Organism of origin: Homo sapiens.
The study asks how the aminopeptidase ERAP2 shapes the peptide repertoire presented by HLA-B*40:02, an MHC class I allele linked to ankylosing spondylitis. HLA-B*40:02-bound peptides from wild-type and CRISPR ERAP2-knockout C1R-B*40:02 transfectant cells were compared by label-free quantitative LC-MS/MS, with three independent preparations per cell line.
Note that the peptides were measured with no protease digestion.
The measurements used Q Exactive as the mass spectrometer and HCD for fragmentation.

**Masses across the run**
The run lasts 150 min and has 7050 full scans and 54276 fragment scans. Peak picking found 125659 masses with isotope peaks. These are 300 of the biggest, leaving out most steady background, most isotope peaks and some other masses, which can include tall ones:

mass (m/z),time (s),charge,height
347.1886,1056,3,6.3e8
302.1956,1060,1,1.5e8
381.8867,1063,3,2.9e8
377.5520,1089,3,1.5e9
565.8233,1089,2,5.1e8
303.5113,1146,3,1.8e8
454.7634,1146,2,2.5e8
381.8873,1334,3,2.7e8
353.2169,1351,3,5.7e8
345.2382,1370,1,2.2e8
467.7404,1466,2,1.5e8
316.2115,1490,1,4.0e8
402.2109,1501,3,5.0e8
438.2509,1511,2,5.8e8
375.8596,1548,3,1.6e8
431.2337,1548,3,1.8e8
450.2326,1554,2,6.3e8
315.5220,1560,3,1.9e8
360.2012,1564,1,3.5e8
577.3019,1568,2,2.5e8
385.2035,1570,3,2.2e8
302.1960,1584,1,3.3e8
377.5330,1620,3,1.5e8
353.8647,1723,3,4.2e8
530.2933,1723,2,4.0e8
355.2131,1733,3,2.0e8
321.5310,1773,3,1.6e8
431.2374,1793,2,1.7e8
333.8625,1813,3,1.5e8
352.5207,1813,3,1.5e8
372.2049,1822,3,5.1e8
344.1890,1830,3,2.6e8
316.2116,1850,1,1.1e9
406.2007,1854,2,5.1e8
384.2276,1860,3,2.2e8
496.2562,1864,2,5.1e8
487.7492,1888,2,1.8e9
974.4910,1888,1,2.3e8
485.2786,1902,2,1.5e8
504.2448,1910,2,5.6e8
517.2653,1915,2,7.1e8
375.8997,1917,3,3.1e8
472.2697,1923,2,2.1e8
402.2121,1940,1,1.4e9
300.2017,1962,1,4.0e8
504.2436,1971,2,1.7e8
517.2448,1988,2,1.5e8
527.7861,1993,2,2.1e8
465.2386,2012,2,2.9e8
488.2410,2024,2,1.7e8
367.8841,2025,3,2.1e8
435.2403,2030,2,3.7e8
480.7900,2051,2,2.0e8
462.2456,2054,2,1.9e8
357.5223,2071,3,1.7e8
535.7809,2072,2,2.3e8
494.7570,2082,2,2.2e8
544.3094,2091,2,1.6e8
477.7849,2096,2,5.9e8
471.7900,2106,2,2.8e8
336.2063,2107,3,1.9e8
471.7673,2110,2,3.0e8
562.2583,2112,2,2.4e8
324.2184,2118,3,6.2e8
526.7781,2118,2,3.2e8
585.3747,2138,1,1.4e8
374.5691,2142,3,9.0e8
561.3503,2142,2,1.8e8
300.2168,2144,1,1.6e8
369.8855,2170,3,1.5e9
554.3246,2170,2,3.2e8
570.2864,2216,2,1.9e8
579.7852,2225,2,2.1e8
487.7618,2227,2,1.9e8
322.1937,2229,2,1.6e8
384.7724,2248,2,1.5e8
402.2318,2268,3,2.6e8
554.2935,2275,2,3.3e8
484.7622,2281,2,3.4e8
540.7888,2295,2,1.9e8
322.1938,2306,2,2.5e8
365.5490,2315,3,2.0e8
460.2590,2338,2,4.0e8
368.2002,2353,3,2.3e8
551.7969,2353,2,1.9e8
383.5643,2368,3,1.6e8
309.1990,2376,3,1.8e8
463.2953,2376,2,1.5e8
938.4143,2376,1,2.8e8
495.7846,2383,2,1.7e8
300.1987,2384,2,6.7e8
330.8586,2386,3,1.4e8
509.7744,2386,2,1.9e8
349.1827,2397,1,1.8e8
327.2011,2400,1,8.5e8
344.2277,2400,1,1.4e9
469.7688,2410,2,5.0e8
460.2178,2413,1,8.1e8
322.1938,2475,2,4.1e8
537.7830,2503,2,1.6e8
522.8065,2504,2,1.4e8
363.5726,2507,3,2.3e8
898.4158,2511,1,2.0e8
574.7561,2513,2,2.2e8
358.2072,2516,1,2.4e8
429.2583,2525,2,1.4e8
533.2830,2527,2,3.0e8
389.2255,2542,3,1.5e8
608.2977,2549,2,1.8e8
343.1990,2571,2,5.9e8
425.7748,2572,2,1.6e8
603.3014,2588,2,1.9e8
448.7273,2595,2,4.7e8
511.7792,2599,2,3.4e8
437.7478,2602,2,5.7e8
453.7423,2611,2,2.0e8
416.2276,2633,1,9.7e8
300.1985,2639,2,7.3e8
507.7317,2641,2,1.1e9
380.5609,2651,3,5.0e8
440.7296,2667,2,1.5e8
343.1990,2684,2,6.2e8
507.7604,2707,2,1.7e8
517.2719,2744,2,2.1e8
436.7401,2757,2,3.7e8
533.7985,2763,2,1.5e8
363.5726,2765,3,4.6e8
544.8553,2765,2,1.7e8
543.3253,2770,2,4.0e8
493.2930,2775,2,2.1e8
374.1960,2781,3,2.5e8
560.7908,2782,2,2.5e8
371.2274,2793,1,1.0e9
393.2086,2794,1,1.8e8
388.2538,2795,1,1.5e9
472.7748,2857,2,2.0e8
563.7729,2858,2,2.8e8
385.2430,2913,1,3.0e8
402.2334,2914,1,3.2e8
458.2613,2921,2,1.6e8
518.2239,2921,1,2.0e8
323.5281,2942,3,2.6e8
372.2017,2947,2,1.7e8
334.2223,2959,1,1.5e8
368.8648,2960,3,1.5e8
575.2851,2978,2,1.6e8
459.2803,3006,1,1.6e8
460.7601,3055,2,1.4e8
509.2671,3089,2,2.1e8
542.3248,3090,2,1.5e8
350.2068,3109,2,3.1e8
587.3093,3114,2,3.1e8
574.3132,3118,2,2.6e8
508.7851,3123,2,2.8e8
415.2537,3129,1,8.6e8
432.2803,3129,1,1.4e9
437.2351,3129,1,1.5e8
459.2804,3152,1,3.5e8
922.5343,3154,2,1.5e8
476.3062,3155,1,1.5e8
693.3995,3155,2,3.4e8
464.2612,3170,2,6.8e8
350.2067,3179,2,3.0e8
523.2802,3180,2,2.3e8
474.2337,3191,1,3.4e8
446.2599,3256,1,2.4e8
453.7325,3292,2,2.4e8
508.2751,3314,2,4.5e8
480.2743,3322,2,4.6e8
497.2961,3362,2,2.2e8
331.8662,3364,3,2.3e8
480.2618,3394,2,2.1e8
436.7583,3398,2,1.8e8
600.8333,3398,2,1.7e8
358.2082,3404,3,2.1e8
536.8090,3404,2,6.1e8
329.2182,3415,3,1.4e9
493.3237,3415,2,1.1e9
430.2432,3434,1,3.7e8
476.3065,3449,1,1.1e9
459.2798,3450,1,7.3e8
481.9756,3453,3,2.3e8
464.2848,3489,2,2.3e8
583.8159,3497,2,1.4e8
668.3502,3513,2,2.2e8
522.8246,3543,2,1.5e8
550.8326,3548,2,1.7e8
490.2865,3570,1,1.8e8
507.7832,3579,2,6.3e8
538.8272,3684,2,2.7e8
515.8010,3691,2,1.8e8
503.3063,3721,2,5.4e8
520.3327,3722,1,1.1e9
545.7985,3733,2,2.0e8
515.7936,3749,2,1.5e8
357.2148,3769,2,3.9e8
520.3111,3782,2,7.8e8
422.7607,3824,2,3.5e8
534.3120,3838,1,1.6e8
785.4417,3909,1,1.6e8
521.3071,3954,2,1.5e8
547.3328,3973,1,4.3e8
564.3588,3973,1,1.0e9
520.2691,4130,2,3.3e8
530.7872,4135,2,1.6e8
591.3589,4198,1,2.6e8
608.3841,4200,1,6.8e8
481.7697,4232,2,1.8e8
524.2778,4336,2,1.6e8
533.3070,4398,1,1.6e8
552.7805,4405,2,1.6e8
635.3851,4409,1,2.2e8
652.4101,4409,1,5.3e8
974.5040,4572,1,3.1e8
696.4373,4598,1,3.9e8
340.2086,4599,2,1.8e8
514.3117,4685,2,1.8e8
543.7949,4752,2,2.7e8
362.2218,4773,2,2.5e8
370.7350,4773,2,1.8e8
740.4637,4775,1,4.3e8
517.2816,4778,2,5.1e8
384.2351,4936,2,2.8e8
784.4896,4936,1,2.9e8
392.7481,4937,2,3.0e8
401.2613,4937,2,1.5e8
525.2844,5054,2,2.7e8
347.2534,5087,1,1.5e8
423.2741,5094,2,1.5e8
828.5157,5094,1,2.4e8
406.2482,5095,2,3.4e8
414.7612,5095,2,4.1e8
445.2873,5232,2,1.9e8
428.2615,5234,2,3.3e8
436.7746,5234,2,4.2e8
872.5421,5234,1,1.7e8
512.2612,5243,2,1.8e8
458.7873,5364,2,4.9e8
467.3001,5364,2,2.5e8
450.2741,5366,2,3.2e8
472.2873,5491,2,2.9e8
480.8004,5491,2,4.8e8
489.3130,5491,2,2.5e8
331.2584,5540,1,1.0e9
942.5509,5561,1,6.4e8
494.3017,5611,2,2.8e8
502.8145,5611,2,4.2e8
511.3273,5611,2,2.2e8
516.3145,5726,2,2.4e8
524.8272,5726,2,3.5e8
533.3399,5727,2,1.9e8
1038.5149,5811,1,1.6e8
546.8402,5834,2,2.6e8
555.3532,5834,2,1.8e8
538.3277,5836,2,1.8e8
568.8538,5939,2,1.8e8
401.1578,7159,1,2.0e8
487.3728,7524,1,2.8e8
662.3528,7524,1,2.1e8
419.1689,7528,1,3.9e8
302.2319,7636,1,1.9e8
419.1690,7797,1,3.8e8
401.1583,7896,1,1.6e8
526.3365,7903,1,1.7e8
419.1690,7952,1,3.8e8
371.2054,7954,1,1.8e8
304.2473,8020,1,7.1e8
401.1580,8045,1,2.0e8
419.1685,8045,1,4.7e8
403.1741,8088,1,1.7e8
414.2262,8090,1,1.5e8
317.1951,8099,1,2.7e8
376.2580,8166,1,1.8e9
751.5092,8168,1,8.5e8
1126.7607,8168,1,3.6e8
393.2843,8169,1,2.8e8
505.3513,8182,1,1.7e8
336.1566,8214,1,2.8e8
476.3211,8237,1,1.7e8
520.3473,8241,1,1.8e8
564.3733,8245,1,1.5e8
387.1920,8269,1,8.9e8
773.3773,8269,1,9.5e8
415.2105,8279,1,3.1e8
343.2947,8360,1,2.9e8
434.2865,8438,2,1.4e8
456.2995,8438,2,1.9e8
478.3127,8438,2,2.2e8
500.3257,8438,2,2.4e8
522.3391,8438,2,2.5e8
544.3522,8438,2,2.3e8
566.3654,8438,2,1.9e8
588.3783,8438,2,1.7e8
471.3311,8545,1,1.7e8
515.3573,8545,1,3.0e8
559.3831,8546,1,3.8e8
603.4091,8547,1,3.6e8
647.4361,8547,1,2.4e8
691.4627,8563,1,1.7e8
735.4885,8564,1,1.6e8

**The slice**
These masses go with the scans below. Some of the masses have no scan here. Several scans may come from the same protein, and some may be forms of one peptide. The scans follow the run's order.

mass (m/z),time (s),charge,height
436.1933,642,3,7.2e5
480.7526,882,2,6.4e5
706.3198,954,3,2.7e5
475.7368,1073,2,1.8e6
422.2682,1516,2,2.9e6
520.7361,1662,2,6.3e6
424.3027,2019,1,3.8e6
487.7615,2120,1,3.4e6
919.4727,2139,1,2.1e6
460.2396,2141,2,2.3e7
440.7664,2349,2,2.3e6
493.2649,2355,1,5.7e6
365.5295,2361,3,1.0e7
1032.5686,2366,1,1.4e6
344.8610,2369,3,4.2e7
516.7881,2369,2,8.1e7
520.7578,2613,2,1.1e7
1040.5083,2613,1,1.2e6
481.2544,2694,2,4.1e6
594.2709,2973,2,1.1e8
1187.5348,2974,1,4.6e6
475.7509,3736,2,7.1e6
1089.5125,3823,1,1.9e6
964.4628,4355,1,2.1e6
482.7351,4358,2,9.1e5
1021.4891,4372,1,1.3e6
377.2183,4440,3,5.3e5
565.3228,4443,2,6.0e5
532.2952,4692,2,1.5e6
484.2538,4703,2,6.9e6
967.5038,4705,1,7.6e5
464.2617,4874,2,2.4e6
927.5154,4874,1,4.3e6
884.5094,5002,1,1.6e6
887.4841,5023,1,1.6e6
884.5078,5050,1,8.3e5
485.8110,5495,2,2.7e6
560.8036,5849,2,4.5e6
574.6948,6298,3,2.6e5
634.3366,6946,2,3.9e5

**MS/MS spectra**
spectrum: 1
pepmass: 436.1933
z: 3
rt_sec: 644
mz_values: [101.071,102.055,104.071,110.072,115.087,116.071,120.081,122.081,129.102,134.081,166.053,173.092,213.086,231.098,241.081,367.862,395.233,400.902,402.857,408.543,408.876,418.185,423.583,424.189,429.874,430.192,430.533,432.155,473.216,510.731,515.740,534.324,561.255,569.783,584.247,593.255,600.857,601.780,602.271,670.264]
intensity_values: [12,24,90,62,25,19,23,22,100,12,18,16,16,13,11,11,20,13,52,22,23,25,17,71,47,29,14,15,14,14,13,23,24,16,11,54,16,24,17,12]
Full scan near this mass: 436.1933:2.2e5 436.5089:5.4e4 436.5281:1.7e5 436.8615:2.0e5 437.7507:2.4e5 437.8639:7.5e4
Sequence: no confident match

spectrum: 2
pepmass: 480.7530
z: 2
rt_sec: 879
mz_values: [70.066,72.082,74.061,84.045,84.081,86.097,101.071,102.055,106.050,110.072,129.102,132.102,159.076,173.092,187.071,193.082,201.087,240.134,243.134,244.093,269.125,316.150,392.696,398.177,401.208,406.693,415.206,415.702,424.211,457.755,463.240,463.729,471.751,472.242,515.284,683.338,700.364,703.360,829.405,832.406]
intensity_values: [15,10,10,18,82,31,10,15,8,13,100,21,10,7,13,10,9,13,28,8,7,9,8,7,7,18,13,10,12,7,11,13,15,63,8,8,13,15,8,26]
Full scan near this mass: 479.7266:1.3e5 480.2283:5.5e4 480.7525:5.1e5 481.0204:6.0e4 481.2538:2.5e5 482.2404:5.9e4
Sequence: KEKEGQEL
ID confidence: 0.99
Close rivals: nothing close
Explained peaks: 84.045 [immonium E-H2O] | 84.081 [immonium K-NH3] | 86.097 [immonium L/I] | 101.071 [immonium Q] | 102.055 [immonium E] | 132.102 [y1] | 240.134 [b2-H2O] | 243.134 [y2-H2O] | 406.693 [b7-NH3²⁺] | 415.206 [b7²⁺] | 471.751 [prec-H2O²⁺] | 472.242 [prec-NH3²⁺] | 515.284 [b4] | 683.338 [b6-NH3] | 700.364 [b6] | 703.360 [y6] | 829.405 [b7] | 832.406 [y7]

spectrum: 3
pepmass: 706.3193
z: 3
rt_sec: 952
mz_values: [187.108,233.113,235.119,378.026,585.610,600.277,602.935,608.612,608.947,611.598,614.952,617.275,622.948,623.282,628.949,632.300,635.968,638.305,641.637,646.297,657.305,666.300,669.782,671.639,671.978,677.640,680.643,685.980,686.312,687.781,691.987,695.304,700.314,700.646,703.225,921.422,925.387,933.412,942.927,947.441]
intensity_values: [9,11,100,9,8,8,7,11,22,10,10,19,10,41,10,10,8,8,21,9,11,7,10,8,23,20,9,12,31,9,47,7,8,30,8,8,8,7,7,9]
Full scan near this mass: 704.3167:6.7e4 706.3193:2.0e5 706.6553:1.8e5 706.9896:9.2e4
Sequence: no confident match

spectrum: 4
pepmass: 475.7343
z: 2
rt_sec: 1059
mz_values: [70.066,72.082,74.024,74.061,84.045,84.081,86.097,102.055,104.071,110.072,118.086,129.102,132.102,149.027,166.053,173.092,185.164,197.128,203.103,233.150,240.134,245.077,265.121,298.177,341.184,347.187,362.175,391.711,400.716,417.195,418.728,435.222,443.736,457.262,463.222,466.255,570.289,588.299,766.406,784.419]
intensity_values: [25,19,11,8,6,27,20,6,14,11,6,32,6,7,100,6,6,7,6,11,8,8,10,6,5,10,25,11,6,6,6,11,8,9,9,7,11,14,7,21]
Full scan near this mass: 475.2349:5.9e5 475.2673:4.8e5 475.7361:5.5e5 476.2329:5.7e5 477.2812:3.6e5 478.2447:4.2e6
Sequence: KEVQSNM(ox)V
ID confidence: 0.90
Close rivals: nothing close
Explained peaks: 72.082 [immonium V] | 84.045 [immonium E-H2O] | 84.081 [immonium K-NH3] | 102.055 [immonium E] | 118.086 [y1] | 240.134 [b2-H2O] | 265.121 [y2] | 417.195 [b7²⁺] | 443.736 [prec-CH4SO²⁺]
Likely co-fragmented peptide: KETQTPVM(ox), charge 2, m/z 475.24; its peaks: 166.053 [y1] | 362.175 [y3] | 463.222 [y4] | 588.299 [b5] | 784.419 [b7]

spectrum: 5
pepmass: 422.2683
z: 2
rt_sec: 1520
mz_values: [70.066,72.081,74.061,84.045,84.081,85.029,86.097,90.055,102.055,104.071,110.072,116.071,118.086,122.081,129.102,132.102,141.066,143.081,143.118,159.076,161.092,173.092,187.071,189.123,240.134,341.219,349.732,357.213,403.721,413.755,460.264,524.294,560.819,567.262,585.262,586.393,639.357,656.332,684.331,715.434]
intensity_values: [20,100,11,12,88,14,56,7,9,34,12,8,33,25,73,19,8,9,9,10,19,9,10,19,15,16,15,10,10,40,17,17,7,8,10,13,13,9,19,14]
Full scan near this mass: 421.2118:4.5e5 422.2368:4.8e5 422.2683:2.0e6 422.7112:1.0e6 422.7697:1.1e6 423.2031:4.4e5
Sequence: KEVKVAAV
ID confidence: 0.85
Close rivals: KEVLKGGL (0.10)
Explained peaks (best match): 72.081 [immonium V] | 84.045 [immonium E-H2O] | 84.081 [immonium K-NH3] | 102.055 [immonium E] | 118.086 [y1] | 189.123 [y2] | 240.134 [b2-H2O] | 341.219 [y4-H2O] | 357.213 [b3] | 413.755 [prec-NH3²⁺] | 586.393 [y6] | 715.434 [y7]

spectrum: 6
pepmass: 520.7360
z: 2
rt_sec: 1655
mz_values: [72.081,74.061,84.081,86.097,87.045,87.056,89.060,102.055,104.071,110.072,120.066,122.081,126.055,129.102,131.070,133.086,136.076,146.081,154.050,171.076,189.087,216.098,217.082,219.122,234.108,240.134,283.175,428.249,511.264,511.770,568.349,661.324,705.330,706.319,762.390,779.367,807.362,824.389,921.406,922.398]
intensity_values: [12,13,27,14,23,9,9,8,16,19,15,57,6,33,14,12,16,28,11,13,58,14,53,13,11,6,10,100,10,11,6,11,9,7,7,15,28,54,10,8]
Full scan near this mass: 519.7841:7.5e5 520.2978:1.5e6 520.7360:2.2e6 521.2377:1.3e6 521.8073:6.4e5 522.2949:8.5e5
Sequence: SEYDRGVNT
ID confidence: 0.99
Close rivals: nothing close
Explained peaks: 72.081 [immonium V] | 74.061 [immonium T] | 87.056 [immonium N] | 102.055 [y1-H2O] | 120.066 [y1] | 136.076 [immonium Y] | 189.087 [a2] | 216.098 [y2-H2O] | 217.082 [b2] | 234.108 [y2] | 661.324 [y6] | 779.367 [a7] | 807.362 [b7] | 824.389 [y7] | 921.406 [b8]

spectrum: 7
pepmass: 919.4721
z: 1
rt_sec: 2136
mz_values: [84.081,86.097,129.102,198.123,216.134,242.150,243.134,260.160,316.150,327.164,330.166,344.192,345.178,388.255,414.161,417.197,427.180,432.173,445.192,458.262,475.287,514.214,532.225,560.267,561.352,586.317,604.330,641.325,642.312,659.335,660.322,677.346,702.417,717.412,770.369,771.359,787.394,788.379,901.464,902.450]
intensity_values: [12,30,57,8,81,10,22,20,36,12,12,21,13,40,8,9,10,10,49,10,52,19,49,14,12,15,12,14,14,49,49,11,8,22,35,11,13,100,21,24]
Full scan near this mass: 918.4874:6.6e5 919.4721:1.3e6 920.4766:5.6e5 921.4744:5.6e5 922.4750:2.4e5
Sequence: SDLESKQL
ID confidence: 0.99
Close rivals: nothing close
Explained peaks: 84.081 [immonium K-NH3] | 86.097 [immonium L/I] | 198.123 [int. SK-H2O] | 216.134 [int. SK] | 242.150 [y2-H2O] | 243.134 [int. LE] | 260.160 [y2] | 316.150 [b3] | 327.164 [int. ESK-H2O] | 330.166 [int. LES] | 344.192 [int. SKQ] | 345.178 [int. ESK] | 388.255 [y3] | 417.197 [a4] | 427.180 [b4-H2O] | 445.192 [b4] | 458.262 [y4-NH3] | 475.287 [y4] | 514.214 [b5-H2O] | 532.225 [b5] | 586.317 [y5-H2O] | 604.330 [y5] | 642.312 [b6-H2O] | 660.322 [b6] | 717.412 [y6] | 770.369 [b7-H2O] | 788.379 [b7] | 901.464 [prec-H2O] | 902.450 [prec-NH3]

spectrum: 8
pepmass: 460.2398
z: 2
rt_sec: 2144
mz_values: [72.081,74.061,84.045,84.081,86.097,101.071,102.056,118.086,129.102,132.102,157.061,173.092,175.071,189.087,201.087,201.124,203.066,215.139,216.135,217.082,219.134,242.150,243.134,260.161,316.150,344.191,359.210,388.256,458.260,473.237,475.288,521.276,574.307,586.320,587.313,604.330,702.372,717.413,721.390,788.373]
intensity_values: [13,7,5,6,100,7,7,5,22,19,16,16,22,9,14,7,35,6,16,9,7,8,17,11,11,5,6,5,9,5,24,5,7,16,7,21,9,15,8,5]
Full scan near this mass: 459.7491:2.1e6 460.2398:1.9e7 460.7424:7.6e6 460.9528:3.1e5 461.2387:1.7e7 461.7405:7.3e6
The same neutral mass as scan 7, at another charge and at about the same time. Shared peaks include scan 7's b3, b7, y2, y3, y4, y5 and y6.
Sequence: SDLESKQL
ID confidence: 0.99
Close rivals: nothing close
Explained peaks: 84.045 [immonium E-H2O] | 84.081 [immonium K-NH3] | 86.097 [immonium L/I] | 101.071 [immonium Q] | 102.056 [immonium E] | 132.102 [y1] | 175.071 [a2] | 189.087 [int. ES-CO] | 203.066 [b2] | 216.135 [int. SK] | 217.082 [int. ES] | 242.150 [y2-H2O] | 243.134 [y2-NH3] | 260.161 [y2] | 316.150 [b3] | 344.191 [int. SKQ] | 359.210 [y6²⁺] | 388.256 [y3] | 458.260 [y4-NH3] | 473.237 [int. ESKQ] | 475.288 [y4] | 586.320 [y5-H2O] | 604.330 [y5] | 717.413 [y6] | 788.373 [b7]

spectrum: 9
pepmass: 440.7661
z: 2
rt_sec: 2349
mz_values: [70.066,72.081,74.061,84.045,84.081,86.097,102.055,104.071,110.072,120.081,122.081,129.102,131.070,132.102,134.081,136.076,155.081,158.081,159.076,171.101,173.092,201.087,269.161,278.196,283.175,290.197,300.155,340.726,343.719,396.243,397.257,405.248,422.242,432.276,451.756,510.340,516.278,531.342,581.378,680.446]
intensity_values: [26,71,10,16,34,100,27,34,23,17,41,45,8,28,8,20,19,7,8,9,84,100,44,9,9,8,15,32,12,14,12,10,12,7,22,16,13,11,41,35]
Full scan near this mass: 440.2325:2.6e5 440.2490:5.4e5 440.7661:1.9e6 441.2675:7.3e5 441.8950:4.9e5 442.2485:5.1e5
Sequence: AEVALKHL
ID confidence: 0.98
Close rivals: nothing close
Explained peaks: 72.081 [immonium V] | 84.045 [immonium E-H2O] | 84.081 [immonium K-NH3] | 86.097 [immonium L/I] | 102.055 [immonium E] | 110.072 [immonium H] | 132.102 [y1] | 173.092 [a2] | 201.087 [b2] | 269.161 [y2] | 300.155 [b3] | 340.726 [y6²⁺] | 396.243 [y7-H2O²⁺] | 397.257 [y3] | 405.248 [y7²⁺] | 510.340 [y4] | 581.378 [y5] | 680.446 [y6]

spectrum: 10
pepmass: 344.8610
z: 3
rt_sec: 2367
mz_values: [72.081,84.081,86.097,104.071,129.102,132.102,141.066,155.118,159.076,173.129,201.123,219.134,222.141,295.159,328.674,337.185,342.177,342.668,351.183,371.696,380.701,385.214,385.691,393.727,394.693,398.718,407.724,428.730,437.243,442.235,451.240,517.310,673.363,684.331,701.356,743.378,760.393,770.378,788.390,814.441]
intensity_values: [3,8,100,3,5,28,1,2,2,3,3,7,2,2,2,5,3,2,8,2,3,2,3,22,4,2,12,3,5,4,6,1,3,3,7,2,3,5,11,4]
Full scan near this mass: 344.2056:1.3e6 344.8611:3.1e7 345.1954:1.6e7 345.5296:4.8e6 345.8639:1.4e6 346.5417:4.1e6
Sequence: KERESALSL
ID confidence: 0.90
Close rivals: nothing close
Explained peaks: 84.081 [immonium K-NH3] | 86.097 [immonium L/I] | 132.102 [y1] | 141.066 [int. SA-H2O] | 159.076 [int. SA] | 201.123 [y2-H2O] | 219.134 [y2] | 342.177 [b6-H2O²⁺] | 342.668 [b6-NH3²⁺] | 351.183 [b6²⁺] | 398.718 [b7-H2O²⁺] | 407.724 [b7²⁺] | 442.235 [b8-H2O²⁺] | 451.240 [b8²⁺] | 673.363 [a6] | 684.331 [b6-NH3] | 701.356 [b6] | 814.441 [b7]

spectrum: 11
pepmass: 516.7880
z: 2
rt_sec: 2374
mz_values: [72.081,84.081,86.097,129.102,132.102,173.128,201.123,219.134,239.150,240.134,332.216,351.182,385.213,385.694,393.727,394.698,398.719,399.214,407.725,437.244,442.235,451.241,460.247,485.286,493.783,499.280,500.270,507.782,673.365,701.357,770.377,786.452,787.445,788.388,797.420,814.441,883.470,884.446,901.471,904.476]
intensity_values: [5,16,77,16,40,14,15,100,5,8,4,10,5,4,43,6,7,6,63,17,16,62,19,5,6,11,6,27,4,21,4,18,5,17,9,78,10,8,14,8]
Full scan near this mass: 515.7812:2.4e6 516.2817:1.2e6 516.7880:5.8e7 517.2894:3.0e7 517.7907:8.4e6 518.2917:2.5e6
Same neutral mass as scan 10, in a different charge state and at about the same time. The peaks in common include scan 10's b6, b6²⁺, b7, b7²⁺, b8²⁺, y1 and y2.
Sequence: KERESALSL
ID confidence: 0.99
Close rivals: nothing close
Explained peaks: 84.081 [immonium K-NH3] | 86.097 [immonium L/I] | 132.102 [y1] | 201.123 [y2-H2O] | 219.134 [y2] | 240.134 [b2-H2O] | 332.216 [y3] | 351.182 [b6²⁺] | 398.719 [b7-H2O²⁺] | 399.214 [b7-NH3²⁺] | 407.725 [b7²⁺] | 442.235 [b8-H2O²⁺] | 451.241 [b8²⁺] | 507.782 [prec-H2O²⁺] | 673.365 [a6] | 701.357 [b6] | 786.452 [a7] | 797.420 [b7-NH3] | 814.441 [b7] | 883.470 [b8-H2O] | 884.446 [b8-NH3] | 901.471 [b8] | 904.476 [y8]

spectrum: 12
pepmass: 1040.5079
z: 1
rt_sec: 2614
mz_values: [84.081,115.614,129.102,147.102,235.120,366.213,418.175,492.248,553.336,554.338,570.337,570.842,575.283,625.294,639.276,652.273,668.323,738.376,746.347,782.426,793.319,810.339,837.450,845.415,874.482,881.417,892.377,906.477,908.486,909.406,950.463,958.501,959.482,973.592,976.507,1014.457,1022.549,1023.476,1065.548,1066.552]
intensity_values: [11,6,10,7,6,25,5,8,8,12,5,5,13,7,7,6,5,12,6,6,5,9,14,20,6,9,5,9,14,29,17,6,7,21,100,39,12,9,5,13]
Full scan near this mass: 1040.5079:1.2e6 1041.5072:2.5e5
Sequence: KEAYM(ox)GNVL
ID confidence: 0.90
Close rivals: nothing close
Explained peaks: 84.081 [immonium K-NH3] | 492.248 [b4] | 575.283 [b5-CH4SO] | 639.276 [b5] | 746.347 [b7-CH4SO] | 793.319 [b7-NH3] | 810.339 [b7] | 845.415 [b8-CH4SO] | 881.417 [a8] | 892.377 [b8-NH3] | 909.406 [b8] | 976.507 [prec-CH4SO] | 1023.476 [prec-NH3]

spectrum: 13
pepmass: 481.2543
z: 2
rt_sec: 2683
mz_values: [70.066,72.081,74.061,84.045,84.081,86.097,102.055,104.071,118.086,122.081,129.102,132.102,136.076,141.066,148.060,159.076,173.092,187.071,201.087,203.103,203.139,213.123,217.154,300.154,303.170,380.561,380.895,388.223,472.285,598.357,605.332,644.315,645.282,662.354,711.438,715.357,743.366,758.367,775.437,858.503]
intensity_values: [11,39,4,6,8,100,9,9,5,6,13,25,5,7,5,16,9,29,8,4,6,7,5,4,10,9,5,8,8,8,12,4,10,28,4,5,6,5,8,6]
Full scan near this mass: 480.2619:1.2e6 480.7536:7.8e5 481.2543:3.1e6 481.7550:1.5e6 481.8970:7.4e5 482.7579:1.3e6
Sequence: GELGPTM(ox)KL
ID confidence: 0.99
Close rivals: nothing close
Explained peaks: 70.066 [immonium P] | 74.061 [immonium T] | 84.045 [immonium E-H2O] | 84.081 [immonium K-NH3] | 86.097 [immonium L/I] | 102.055 [immonium E] | 132.102 [y1] | 159.076 [a2] | 187.071 [b2] | 300.154 [b3] | 303.170 [y5²⁺] | 388.223 [y7²⁺] | 598.357 [y6-CH4SO] | 605.332 [y5] | 662.354 [y6] | 711.438 [y7-CH4SO] | 775.437 [y7]

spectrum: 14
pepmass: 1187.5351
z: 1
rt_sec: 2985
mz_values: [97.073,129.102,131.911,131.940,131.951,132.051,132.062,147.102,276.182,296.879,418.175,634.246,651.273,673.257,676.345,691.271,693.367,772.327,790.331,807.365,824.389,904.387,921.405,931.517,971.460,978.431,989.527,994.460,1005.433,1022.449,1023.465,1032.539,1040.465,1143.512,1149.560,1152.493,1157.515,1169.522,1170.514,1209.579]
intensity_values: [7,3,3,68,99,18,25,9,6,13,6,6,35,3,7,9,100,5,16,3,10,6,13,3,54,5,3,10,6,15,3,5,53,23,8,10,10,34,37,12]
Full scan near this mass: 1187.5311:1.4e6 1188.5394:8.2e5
Against scan 6, the neutral mass is about 147.07 Da heavier. Recurring here: that scan's b7 and b8. Moved by the same mass: scan 6's y7 to 971.460 (y8 here).
Sequence: SEYDRGVNTF
ID confidence: 0.99
Close rivals: nothing close
Explained peaks: 634.246 [b5-NH3] | 651.273 [b5] | 676.345 [y6-NH3] | 691.271 [b6-NH3] | 693.367 [y6] | 790.331 [b7-NH3] | 807.365 [b7] | 904.387 [b8-NH3] | 921.405 [b8] | 971.460 [y8] | 994.460 [a9] | 1005.433 [b9-NH3] | 1022.449 [b9] | 1169.522 [prec-H2O] | 1170.514 [prec-NH3]

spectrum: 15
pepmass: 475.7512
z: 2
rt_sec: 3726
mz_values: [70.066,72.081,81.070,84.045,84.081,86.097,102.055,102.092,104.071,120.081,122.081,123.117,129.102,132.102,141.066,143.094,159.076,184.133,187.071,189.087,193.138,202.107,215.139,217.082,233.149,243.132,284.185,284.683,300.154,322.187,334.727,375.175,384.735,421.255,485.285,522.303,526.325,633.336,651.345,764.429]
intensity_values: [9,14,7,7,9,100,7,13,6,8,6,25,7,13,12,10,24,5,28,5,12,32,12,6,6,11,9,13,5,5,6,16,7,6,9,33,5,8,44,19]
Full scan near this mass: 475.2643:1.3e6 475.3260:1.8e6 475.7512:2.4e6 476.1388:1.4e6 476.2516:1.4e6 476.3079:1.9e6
Sequence: GEIETVRF
ID confidence: 0.99
Close rivals: nothing close
Explained peaks: 72.081 [immonium V] | 84.045 [immonium E-H2O] | 86.097 [immonium L/I] | 102.055 [immonium E] | 120.081 [immonium F] | 159.076 [a2] | 187.071 [b2] | 215.139 [int. EI-CO] | 243.132 [int. EI] | 300.154 [b3] | 322.187 [y2] | 421.255 [y3] | 522.303 [y4] | 633.336 [y5-H2O] | 651.345 [y5] | 764.429 [y6]

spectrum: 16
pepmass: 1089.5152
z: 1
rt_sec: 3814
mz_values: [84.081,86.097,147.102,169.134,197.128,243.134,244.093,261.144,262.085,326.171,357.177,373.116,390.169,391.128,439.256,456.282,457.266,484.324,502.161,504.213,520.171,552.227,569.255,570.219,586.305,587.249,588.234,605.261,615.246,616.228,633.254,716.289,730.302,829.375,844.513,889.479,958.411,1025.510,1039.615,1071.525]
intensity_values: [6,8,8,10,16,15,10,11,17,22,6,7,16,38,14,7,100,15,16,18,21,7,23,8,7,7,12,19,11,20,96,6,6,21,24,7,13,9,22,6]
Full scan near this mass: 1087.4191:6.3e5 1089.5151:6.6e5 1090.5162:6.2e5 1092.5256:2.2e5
Sequence: LEM(ox)NDPELL
ID confidence: 0.85
Close rivals: nothing close
Explained peaks: 86.097 [immonium L/I] | 243.134 [b2] | 326.171 [b3-CH4SO] | 390.169 [b3] | 504.213 [b4] | 586.305 [y5] | 716.289 [b6] | 829.375 [y7-H2O] | 958.411 [b8] | 1025.510 [prec-CH4SO]

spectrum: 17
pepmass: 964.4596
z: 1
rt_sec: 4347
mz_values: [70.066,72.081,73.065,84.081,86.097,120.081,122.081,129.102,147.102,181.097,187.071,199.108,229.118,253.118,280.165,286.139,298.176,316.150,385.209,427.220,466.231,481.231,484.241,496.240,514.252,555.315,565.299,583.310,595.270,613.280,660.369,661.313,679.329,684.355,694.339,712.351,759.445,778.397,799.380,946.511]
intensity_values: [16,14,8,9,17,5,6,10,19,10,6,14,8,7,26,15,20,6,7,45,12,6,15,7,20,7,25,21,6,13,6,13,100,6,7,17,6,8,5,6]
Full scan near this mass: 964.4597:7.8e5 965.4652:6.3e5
Sequence: GEVPTVESF
ID confidence: 0.99
Close rivals: nothing close
Explained peaks: 70.066 [immonium P] | 72.081 [immonium V] | 120.081 [immonium F] | 181.097 [int. PT-H2O] | 187.071 [b2] | 199.108 [int. PT] | 229.118 [int. EV] | 253.118 [y2] | 280.165 [int. VPT-H2O] | 286.139 [b3] | 298.176 [int. VPT] | 316.150 [int. VES] | 427.220 [int. EVPT] | 466.231 [b5-H2O] | 481.231 [y4] | 484.241 [b5] | 514.252 [int. PTVES] | 555.315 [a6] | 565.299 [b6-H2O] | 583.310 [b6] | 661.313 [y6-H2O] | 679.329 [y6] | 684.355 [a7] | 694.339 [b7-H2O] | 712.351 [b7] | 778.397 [y7] | 799.380 [b8]

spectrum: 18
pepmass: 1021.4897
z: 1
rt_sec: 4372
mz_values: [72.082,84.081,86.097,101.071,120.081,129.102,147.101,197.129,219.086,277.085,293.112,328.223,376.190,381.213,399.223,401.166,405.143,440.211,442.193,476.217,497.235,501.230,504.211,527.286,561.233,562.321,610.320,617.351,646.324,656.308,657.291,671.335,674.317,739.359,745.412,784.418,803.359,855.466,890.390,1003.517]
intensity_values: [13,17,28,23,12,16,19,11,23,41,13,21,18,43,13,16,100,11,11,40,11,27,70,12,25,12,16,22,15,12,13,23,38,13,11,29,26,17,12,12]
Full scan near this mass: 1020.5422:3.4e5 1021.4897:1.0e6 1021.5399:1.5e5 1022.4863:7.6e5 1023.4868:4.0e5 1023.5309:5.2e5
Sequence: M(ox)EQVGLESL
ID confidence: 0.99
Close rivals: nothing close
Explained peaks: 72.082 [immonium V] | 86.097 [immonium L/I] | 101.071 [immonium Q] | 277.085 [b2] | 399.223 [int. VGLE] | 405.143 [b3] | 440.211 [b4-CH4SO] | 476.217 [a4] | 497.235 [b5-CH4SO] | 504.211 [b4] | 561.233 [b5] | 610.320 [b6-CH4SO] | 617.351 [y6] | 646.324 [a6] | 656.308 [b6-H2O] | 657.291 [b6-NH3] | 674.317 [b6] | 739.359 [b7-CH4SO] | 745.412 [y7] | 803.359 [b7] | 890.390 [b8]

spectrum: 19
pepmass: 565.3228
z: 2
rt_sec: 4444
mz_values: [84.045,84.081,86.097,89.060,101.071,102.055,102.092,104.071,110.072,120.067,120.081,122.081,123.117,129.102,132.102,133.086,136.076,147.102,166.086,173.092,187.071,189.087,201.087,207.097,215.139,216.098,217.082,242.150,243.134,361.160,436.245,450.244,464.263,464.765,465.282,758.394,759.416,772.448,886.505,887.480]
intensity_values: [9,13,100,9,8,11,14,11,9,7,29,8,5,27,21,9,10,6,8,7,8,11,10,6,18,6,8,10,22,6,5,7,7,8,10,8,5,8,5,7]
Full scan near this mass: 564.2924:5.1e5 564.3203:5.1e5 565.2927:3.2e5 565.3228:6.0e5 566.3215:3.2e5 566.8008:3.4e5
Sequence: IEKFFPHVL
ID confidence: 0.99
Close rivals: nothing close
Explained peaks: 84.045 [immonium E-H2O] | 84.081 [immonium K-NH3] | 86.097 [immonium L/I] | 102.055 [immonium E] | 110.072 [immonium H] | 120.081 [immonium F] | 132.102 [y1] | 215.139 [a2] | 243.134 [b2] | 450.244 [b7²⁺] | 465.282 [y4] | 759.416 [y6]

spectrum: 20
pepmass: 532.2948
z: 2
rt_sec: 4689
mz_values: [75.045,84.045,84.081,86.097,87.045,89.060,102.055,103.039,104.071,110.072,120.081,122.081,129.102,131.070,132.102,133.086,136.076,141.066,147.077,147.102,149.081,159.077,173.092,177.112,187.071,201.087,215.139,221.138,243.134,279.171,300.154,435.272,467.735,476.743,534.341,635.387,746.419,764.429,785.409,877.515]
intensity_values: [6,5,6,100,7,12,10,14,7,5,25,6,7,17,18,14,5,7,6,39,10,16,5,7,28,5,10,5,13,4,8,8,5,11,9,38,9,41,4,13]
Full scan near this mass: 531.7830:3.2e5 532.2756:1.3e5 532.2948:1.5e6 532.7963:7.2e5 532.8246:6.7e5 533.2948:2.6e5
Against scan 15, the neutral mass is about 113.09 Da heavier. Recurring here: scan 15's b2 and b3. Moved by the same mass: that scan's y2 to 435.272 (y3 here), y3 to 534.341 (y4 here), y4 to 635.387 (y5 here), y5 to 764.429 (y6 here), y6 to 877.515 (y7 here).
Sequence: GEIETVRFL
ID confidence: 0.99
Close rivals: nothing close
Explained peaks: 84.045 [immonium E-H2O] | 86.097 [immonium L/I] | 102.055 [immonium E] | 120.081 [immonium F] | 132.102 [y1] | 159.077 [a2] | 187.071 [b2] | 215.139 [int. EI-CO] | 243.134 [int. EI] | 279.171 [y2] | 300.154 [b3] | 435.272 [y3] | 534.341 [y4] | 635.387 [y5] | 746.419 [y6-H2O] | 764.429 [y6] | 785.409 [b7] | 877.515 [y7]

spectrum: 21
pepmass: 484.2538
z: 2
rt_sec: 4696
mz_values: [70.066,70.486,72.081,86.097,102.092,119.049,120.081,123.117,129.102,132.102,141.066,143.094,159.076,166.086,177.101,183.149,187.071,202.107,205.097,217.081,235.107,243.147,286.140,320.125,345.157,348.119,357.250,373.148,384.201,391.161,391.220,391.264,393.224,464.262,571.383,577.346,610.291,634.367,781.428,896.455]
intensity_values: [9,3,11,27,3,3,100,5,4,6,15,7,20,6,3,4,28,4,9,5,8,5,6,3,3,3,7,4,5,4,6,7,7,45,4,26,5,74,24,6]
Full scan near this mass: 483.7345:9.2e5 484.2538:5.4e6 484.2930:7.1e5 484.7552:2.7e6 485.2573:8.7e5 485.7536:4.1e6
Sequence: ADFGLARAF
ID confidence: 0.99
Close rivals: nothing close
Explained peaks: 86.097 [immonium L/I] | 120.081 [immonium F] | 159.076 [a2] | 166.086 [y1] | 177.101 [int. FG-CO] | 187.071 [b2] | 205.097 [int. FG] | 320.125 [int. DFG] | 373.148 [b4-H2O] | 391.161 [b4] | 391.220 [y7²⁺] | 393.224 [y3] | 464.262 [y4] | 577.346 [y5] | 634.367 [y6] | 781.428 [y7] | 896.455 [y8]

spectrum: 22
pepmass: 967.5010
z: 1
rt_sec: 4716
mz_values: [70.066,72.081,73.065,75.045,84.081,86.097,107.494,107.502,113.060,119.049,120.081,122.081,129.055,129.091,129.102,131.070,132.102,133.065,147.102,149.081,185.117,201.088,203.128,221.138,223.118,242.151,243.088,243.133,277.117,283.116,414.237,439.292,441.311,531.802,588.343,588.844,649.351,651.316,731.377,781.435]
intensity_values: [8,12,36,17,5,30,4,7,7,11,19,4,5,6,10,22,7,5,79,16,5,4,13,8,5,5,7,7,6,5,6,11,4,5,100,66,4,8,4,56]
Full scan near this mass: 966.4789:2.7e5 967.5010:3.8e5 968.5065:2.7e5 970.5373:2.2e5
Sequence: ADFGLARAF
ID confidence: 0.90
Close rivals: nothing close
Explained peaks: 86.097 [immonium L/I] | 120.081 [immonium F] | 731.377 [b7] | 781.435 [y7]

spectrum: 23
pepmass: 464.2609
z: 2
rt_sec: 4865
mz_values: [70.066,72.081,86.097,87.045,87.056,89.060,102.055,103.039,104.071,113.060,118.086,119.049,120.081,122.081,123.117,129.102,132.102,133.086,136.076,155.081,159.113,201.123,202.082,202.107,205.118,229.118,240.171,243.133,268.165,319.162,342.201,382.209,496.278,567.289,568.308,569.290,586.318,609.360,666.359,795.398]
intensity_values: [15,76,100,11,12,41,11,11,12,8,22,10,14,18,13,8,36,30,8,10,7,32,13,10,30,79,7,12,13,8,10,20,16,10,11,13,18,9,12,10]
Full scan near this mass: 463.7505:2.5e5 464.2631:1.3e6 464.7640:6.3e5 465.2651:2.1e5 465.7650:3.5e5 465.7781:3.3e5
Sequence: VELPGINSV
ID confidence: 0.99
Close rivals: nothing close
Explained peaks: 70.066 [immonium P] | 72.081 [immonium V] | 86.097 [immonium L/I] | 87.056 [immonium N] | 102.055 [immonium E] | 118.086 [y1] | 155.081 [int. PG] | 201.123 [a2] | 202.082 [int. NS] | 205.118 [y2] | 229.118 [b2] | 243.133 [int. EL] | 268.165 [int. LPG] | 319.162 [y3] | 342.201 [b3] | 382.209 [int. PGIN] | 496.278 [b5] | 568.308 [y6-H2O] | 569.290 [y6-NH3] | 586.318 [y6] | 609.360 [b6]

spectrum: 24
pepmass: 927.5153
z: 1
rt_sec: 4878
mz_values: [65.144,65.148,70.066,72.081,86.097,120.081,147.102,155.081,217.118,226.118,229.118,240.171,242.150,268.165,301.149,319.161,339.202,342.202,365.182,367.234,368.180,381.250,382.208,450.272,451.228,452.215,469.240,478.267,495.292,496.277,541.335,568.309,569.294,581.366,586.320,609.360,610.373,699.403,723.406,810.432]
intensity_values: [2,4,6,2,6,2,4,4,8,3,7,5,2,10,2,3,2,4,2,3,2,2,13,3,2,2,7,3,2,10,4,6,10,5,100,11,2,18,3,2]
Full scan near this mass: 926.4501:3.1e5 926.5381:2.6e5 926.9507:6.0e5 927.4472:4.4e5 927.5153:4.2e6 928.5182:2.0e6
The same neutral mass as scan 23, in a different charge state and at about the same time. Shared peaks include scan 23's b2, b3, b5, b6, y3 and y6.
Sequence: VELPGINSV
ID confidence: 0.99
Close rivals: nothing close
Explained peaks: 70.066 [immonium P] | 72.081 [immonium V] | 86.097 [immonium L/I] | 155.081 [int. PG] | 229.118 [b2] | 268.165 [int. LPG] | 301.149 [y3-H2O] | 319.161 [y3] | 342.202 [b3] | 381.250 [int. LPGI] | 382.208 [int. PGIN] | 469.240 [int. PGINS] | 478.267 [b5-H2O] | 496.277 [b5] | 568.309 [y6-H2O] | 569.294 [y6-NH3] | 581.366 [a6] | 586.320 [y6] | 609.360 [b6] | 699.403 [y7] | 723.406 [b7] | 810.432 [b8]

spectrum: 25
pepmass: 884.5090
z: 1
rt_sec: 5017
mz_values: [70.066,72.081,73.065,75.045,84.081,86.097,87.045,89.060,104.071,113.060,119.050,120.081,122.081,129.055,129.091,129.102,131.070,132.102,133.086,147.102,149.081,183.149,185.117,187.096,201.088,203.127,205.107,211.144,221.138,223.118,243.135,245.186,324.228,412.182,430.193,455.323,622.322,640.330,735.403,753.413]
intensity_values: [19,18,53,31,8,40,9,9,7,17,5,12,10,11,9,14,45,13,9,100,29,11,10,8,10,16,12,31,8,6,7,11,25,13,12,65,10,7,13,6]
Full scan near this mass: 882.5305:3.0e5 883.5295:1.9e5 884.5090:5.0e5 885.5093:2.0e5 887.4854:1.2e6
Sequence: AEQTPILL
ID confidence: 0.75
Close rivals: AEQTLPIL (0.10)
Explained peaks (best match): 70.066 [immonium P] | 86.097 [immonium L/I] | 132.102 [y1] | 201.088 [b2] | 245.186 [y2] | 324.228 [int. PIL] | 412.182 [b4-H2O] | 430.193 [b4] | 455.323 [y4] | 622.322 [b6-H2O] | 640.330 [b6] | 735.403 [b7-H2O] | 753.413 [b7]

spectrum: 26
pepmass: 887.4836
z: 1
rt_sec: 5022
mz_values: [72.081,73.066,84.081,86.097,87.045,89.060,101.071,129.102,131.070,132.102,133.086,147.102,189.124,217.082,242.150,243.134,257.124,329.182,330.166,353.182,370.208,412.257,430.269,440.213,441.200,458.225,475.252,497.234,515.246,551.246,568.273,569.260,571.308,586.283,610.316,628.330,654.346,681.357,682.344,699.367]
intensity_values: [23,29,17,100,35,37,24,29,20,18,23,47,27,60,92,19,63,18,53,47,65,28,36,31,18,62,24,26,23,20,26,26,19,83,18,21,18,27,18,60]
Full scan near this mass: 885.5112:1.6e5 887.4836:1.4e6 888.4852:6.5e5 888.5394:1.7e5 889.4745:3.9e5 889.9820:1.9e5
Sequence: SELQQLGL
ID confidence: 0.60
Close rivals: LQESGAIVA (0.10); LQSEQIGI (0.10); LESQGALGL (0.05)
Explained peaks (best match): 86.097 [immonium L/I] | 101.071 [immonium Q] | 132.102 [y1] | 189.124 [y2] | 217.082 [b2] | 242.150 [int. LQ] | 243.134 [int. EL] | 257.124 [int. QQ] | 330.166 [b3] | 370.208 [int. LQQ] | 412.257 [y4-H2O] | 430.269 [y4] | 440.213 [b4-H2O] | 441.200 [b4-NH3] | 458.225 [b4] | 568.273 [b5-H2O] | 569.260 [b5-NH3] | 586.283 [b5] | 681.357 [b6-H2O] | 682.344 [b6-NH3] | 699.367 [b6]

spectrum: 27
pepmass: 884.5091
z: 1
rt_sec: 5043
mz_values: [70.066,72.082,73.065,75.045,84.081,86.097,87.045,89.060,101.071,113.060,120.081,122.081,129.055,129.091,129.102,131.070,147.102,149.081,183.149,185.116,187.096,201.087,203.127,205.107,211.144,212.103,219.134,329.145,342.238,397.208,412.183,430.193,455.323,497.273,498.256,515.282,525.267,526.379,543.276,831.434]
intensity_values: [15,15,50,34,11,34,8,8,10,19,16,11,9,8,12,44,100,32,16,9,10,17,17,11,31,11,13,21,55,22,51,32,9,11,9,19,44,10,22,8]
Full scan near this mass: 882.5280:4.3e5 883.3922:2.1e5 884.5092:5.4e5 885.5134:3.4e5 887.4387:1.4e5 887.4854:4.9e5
Sequence: AEQTLPIL
ID confidence: 0.80
Close rivals: AEQTILPL (0.15)
Explained peaks (best match): 70.066 [immonium P] | 86.097 [immonium L/I] | 101.071 [immonium Q] | 201.087 [b2] | 329.145 [b3] | 342.238 [y3] | 412.183 [b4-H2O] | 430.193 [b4] | 455.323 [y4] | 515.282 [a5] | 525.267 [b5-H2O] | 543.276 [b5]

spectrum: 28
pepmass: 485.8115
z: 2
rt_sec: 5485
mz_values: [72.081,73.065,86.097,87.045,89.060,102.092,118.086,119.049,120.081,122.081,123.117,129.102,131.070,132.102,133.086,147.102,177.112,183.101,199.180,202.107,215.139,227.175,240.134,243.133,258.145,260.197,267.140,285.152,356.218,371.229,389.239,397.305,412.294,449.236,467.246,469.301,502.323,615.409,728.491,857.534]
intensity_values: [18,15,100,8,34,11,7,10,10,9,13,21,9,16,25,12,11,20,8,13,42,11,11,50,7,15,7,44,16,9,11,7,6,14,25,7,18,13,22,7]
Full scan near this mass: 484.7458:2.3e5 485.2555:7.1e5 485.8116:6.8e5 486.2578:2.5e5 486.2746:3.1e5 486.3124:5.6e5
Sequence: LELIIEKL
ID confidence: 0.50
Close rivals: IEILLEKL (0.50)
Explained peaks (best match): 86.097 [immonium L/I] | 132.102 [y1] | 199.180 [int. LI-CO] | 215.139 [a2] | 227.175 [int. LI] | 240.134 [int. EK-H2O] | 243.133 [b2] | 258.145 [int. EK] | 260.197 [y2] | 356.218 [b3] | 371.229 [y3-H2O] | 389.239 [y3] | 469.301 [b4] | 502.323 [y4] | 615.409 [y5] | 728.491 [y6] | 857.534 [y7]

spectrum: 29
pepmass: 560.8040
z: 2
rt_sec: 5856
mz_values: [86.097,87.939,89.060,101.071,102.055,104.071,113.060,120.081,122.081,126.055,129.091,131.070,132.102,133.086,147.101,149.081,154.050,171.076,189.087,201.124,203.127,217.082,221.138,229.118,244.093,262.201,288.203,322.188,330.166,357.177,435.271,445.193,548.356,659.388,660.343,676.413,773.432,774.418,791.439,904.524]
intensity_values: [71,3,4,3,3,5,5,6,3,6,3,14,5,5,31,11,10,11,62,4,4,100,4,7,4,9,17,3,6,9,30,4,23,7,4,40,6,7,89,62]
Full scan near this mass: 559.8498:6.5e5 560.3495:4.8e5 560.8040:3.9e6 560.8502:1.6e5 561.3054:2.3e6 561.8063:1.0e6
Sequence: SEIDQLFRI
ID confidence: 0.99
Close rivals: nothing close
Explained peaks: 86.097 [immonium L/I] | 101.071 [immonium Q] | 102.055 [immonium E] | 120.081 [immonium F] | 132.102 [y1] | 189.087 [a2] | 201.124 [int. ID-CO] | 217.082 [b2] | 229.118 [int. ID] | 244.093 [int. DQ] | 288.203 [y2] | 330.166 [b3] | 357.177 [int. IDQ] | 435.271 [y3] | 445.193 [b4] | 548.356 [y4] | 659.388 [y5-NH3] | 676.413 [y5] | 773.432 [y6-H2O] | 774.418 [y6-NH3] | 791.439 [y6] | 904.524 [y7]

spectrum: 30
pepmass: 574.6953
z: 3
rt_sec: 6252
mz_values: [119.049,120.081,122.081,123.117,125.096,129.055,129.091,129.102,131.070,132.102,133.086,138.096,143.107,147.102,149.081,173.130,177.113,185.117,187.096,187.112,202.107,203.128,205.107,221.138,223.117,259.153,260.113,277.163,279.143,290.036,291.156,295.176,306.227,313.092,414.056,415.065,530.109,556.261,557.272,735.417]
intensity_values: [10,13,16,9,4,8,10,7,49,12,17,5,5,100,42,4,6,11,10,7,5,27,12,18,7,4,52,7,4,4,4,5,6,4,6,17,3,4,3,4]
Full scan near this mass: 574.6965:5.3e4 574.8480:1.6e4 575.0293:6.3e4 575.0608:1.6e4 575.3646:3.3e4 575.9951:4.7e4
Sequence: none found

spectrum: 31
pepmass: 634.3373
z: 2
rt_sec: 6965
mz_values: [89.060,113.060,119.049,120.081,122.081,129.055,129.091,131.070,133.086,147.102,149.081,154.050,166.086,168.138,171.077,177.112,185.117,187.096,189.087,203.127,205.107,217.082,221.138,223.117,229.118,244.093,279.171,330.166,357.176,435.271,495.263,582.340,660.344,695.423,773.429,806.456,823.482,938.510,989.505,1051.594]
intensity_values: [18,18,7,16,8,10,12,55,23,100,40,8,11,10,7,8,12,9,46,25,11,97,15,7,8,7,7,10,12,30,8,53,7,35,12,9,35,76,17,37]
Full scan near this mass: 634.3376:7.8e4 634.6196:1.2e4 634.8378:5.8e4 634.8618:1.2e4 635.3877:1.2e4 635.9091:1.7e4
Compared with scan 29, the neutral mass is about 147.07 Da heavier. Recurring here: that scan's b2 and b3. Moved by the same mass: scan 29's y1 to 279.171 (y2 here), y2 to 435.271 (y3 here), y3 to 582.340 (y4 here), y4 to 695.423 (y5 here), y5 to 823.482 (y6 here).
Sequence: SEIDQLFRIF
ID confidence: 0.99
Close rivals: nothing close
Explained peaks: 120.081 [immonium F] | 166.086 [y1] | 189.087 [a2] | 217.082 [b2] | 229.118 [int. ID] | 244.093 [int. DQ] | 279.171 [y2] | 330.166 [b3] | 357.176 [int. IDQ] | 435.271 [y3] | 582.340 [y4] | 695.423 [y5] | 806.456 [y6-NH3] | 823.482 [y6] | 938.510 [y7] | 989.505 [b8] | 1051.594 [y8]

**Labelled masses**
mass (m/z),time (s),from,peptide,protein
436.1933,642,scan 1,no label,-
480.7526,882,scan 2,KEKEGQEL,BCAS1
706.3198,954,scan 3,no label,-
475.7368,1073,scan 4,KEVQSNM(ox)V,TRRAP
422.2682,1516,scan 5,KEVKVAAV,PRRC1
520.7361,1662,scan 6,SEYDRGVNT,PSMA5
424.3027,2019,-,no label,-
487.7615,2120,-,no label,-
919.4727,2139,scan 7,SDLESKQL,CHKA
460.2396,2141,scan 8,SDLESKQL,CHKA
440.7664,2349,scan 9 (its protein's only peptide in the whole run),AEVALKHL,TARBP2 (rests on one peptide)
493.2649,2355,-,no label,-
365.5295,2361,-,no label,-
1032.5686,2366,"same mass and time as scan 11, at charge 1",KERESALSL,RFXANK
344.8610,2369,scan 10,KERESALSL,RFXANK
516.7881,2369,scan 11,KERESALSL,RFXANK
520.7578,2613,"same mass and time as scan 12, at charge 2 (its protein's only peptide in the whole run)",KEAYM(ox)GNVL,ACAT1 (rests on one peptide)
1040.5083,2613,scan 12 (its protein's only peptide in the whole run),KEAYM(ox)GNVL,ACAT1 (rests on one peptide)
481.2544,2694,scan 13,GELGPTM(ox)KL,ACSBG1
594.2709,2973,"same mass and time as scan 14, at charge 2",SEYDRGVNTF,PSMA5
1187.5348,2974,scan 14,SEYDRGVNTF,PSMA5
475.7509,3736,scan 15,GEIETVRF,RFXANK
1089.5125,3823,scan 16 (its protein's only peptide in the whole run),LEM(ox)NDPELL,GFM2 (rests on one peptide)
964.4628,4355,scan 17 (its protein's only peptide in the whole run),GEVPTVESF,IQGAP2 (rests on one peptide)
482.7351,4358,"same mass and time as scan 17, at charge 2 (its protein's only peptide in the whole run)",GEVPTVESF,IQGAP2 (rests on one peptide)
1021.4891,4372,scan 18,M(ox)EQVGLESL,PUM2
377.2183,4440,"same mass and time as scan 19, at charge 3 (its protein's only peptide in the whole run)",IEKFFPHVL,GINS4 (rests on one peptide)
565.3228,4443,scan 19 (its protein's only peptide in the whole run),IEKFFPHVL,GINS4 (rests on one peptide)
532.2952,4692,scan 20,GEIETVRFL,RFXANK
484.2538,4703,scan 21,ADFGLARAF,CDK2 (or a close relative)
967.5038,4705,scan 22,ADFGLARAF,CDK2 (or a close relative)
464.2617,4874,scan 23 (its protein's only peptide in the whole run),VELPGINSV,PIH1D2 (rests on one peptide)
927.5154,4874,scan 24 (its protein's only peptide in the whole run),VELPGINSV,PIH1D2 (rests on one peptide)
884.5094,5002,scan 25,AEQTPILL (uncertain),-
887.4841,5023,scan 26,SELQQLGL (uncertain),-
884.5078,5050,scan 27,AEQTLPIL (uncertain),"PUM2, if the peptide is right"
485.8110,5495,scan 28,LELIIEKL (I or L uncertain),PUM3 (or a close relative)
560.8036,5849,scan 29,SEIDQLFRI,CDK2 (or a close relative)
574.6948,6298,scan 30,no label,-
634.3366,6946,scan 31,SEIDQLFRIF,CDK2 (or a close relative)

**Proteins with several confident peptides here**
- Scans 6 and 14: 2 peptides of Proteasome subunit alpha type-5 (PSMA5, P28066). These scans cover residues 6-15 of its 241 residues.
- Scans 10, 11, 15 and 20: 3 peptides of DNA-binding protein RFXANK (RFXANK, O14593). These scans cover residues 135-143 and 155-163 of its 260 residues.
- Scans 21, 22, 29 and 31: 3 peptides of Cyclin-dependent kinase 2 (CDK2, P24941). These scans cover residues 144-152 and 207-216 of its 298 residues. Each could also come from a close relative.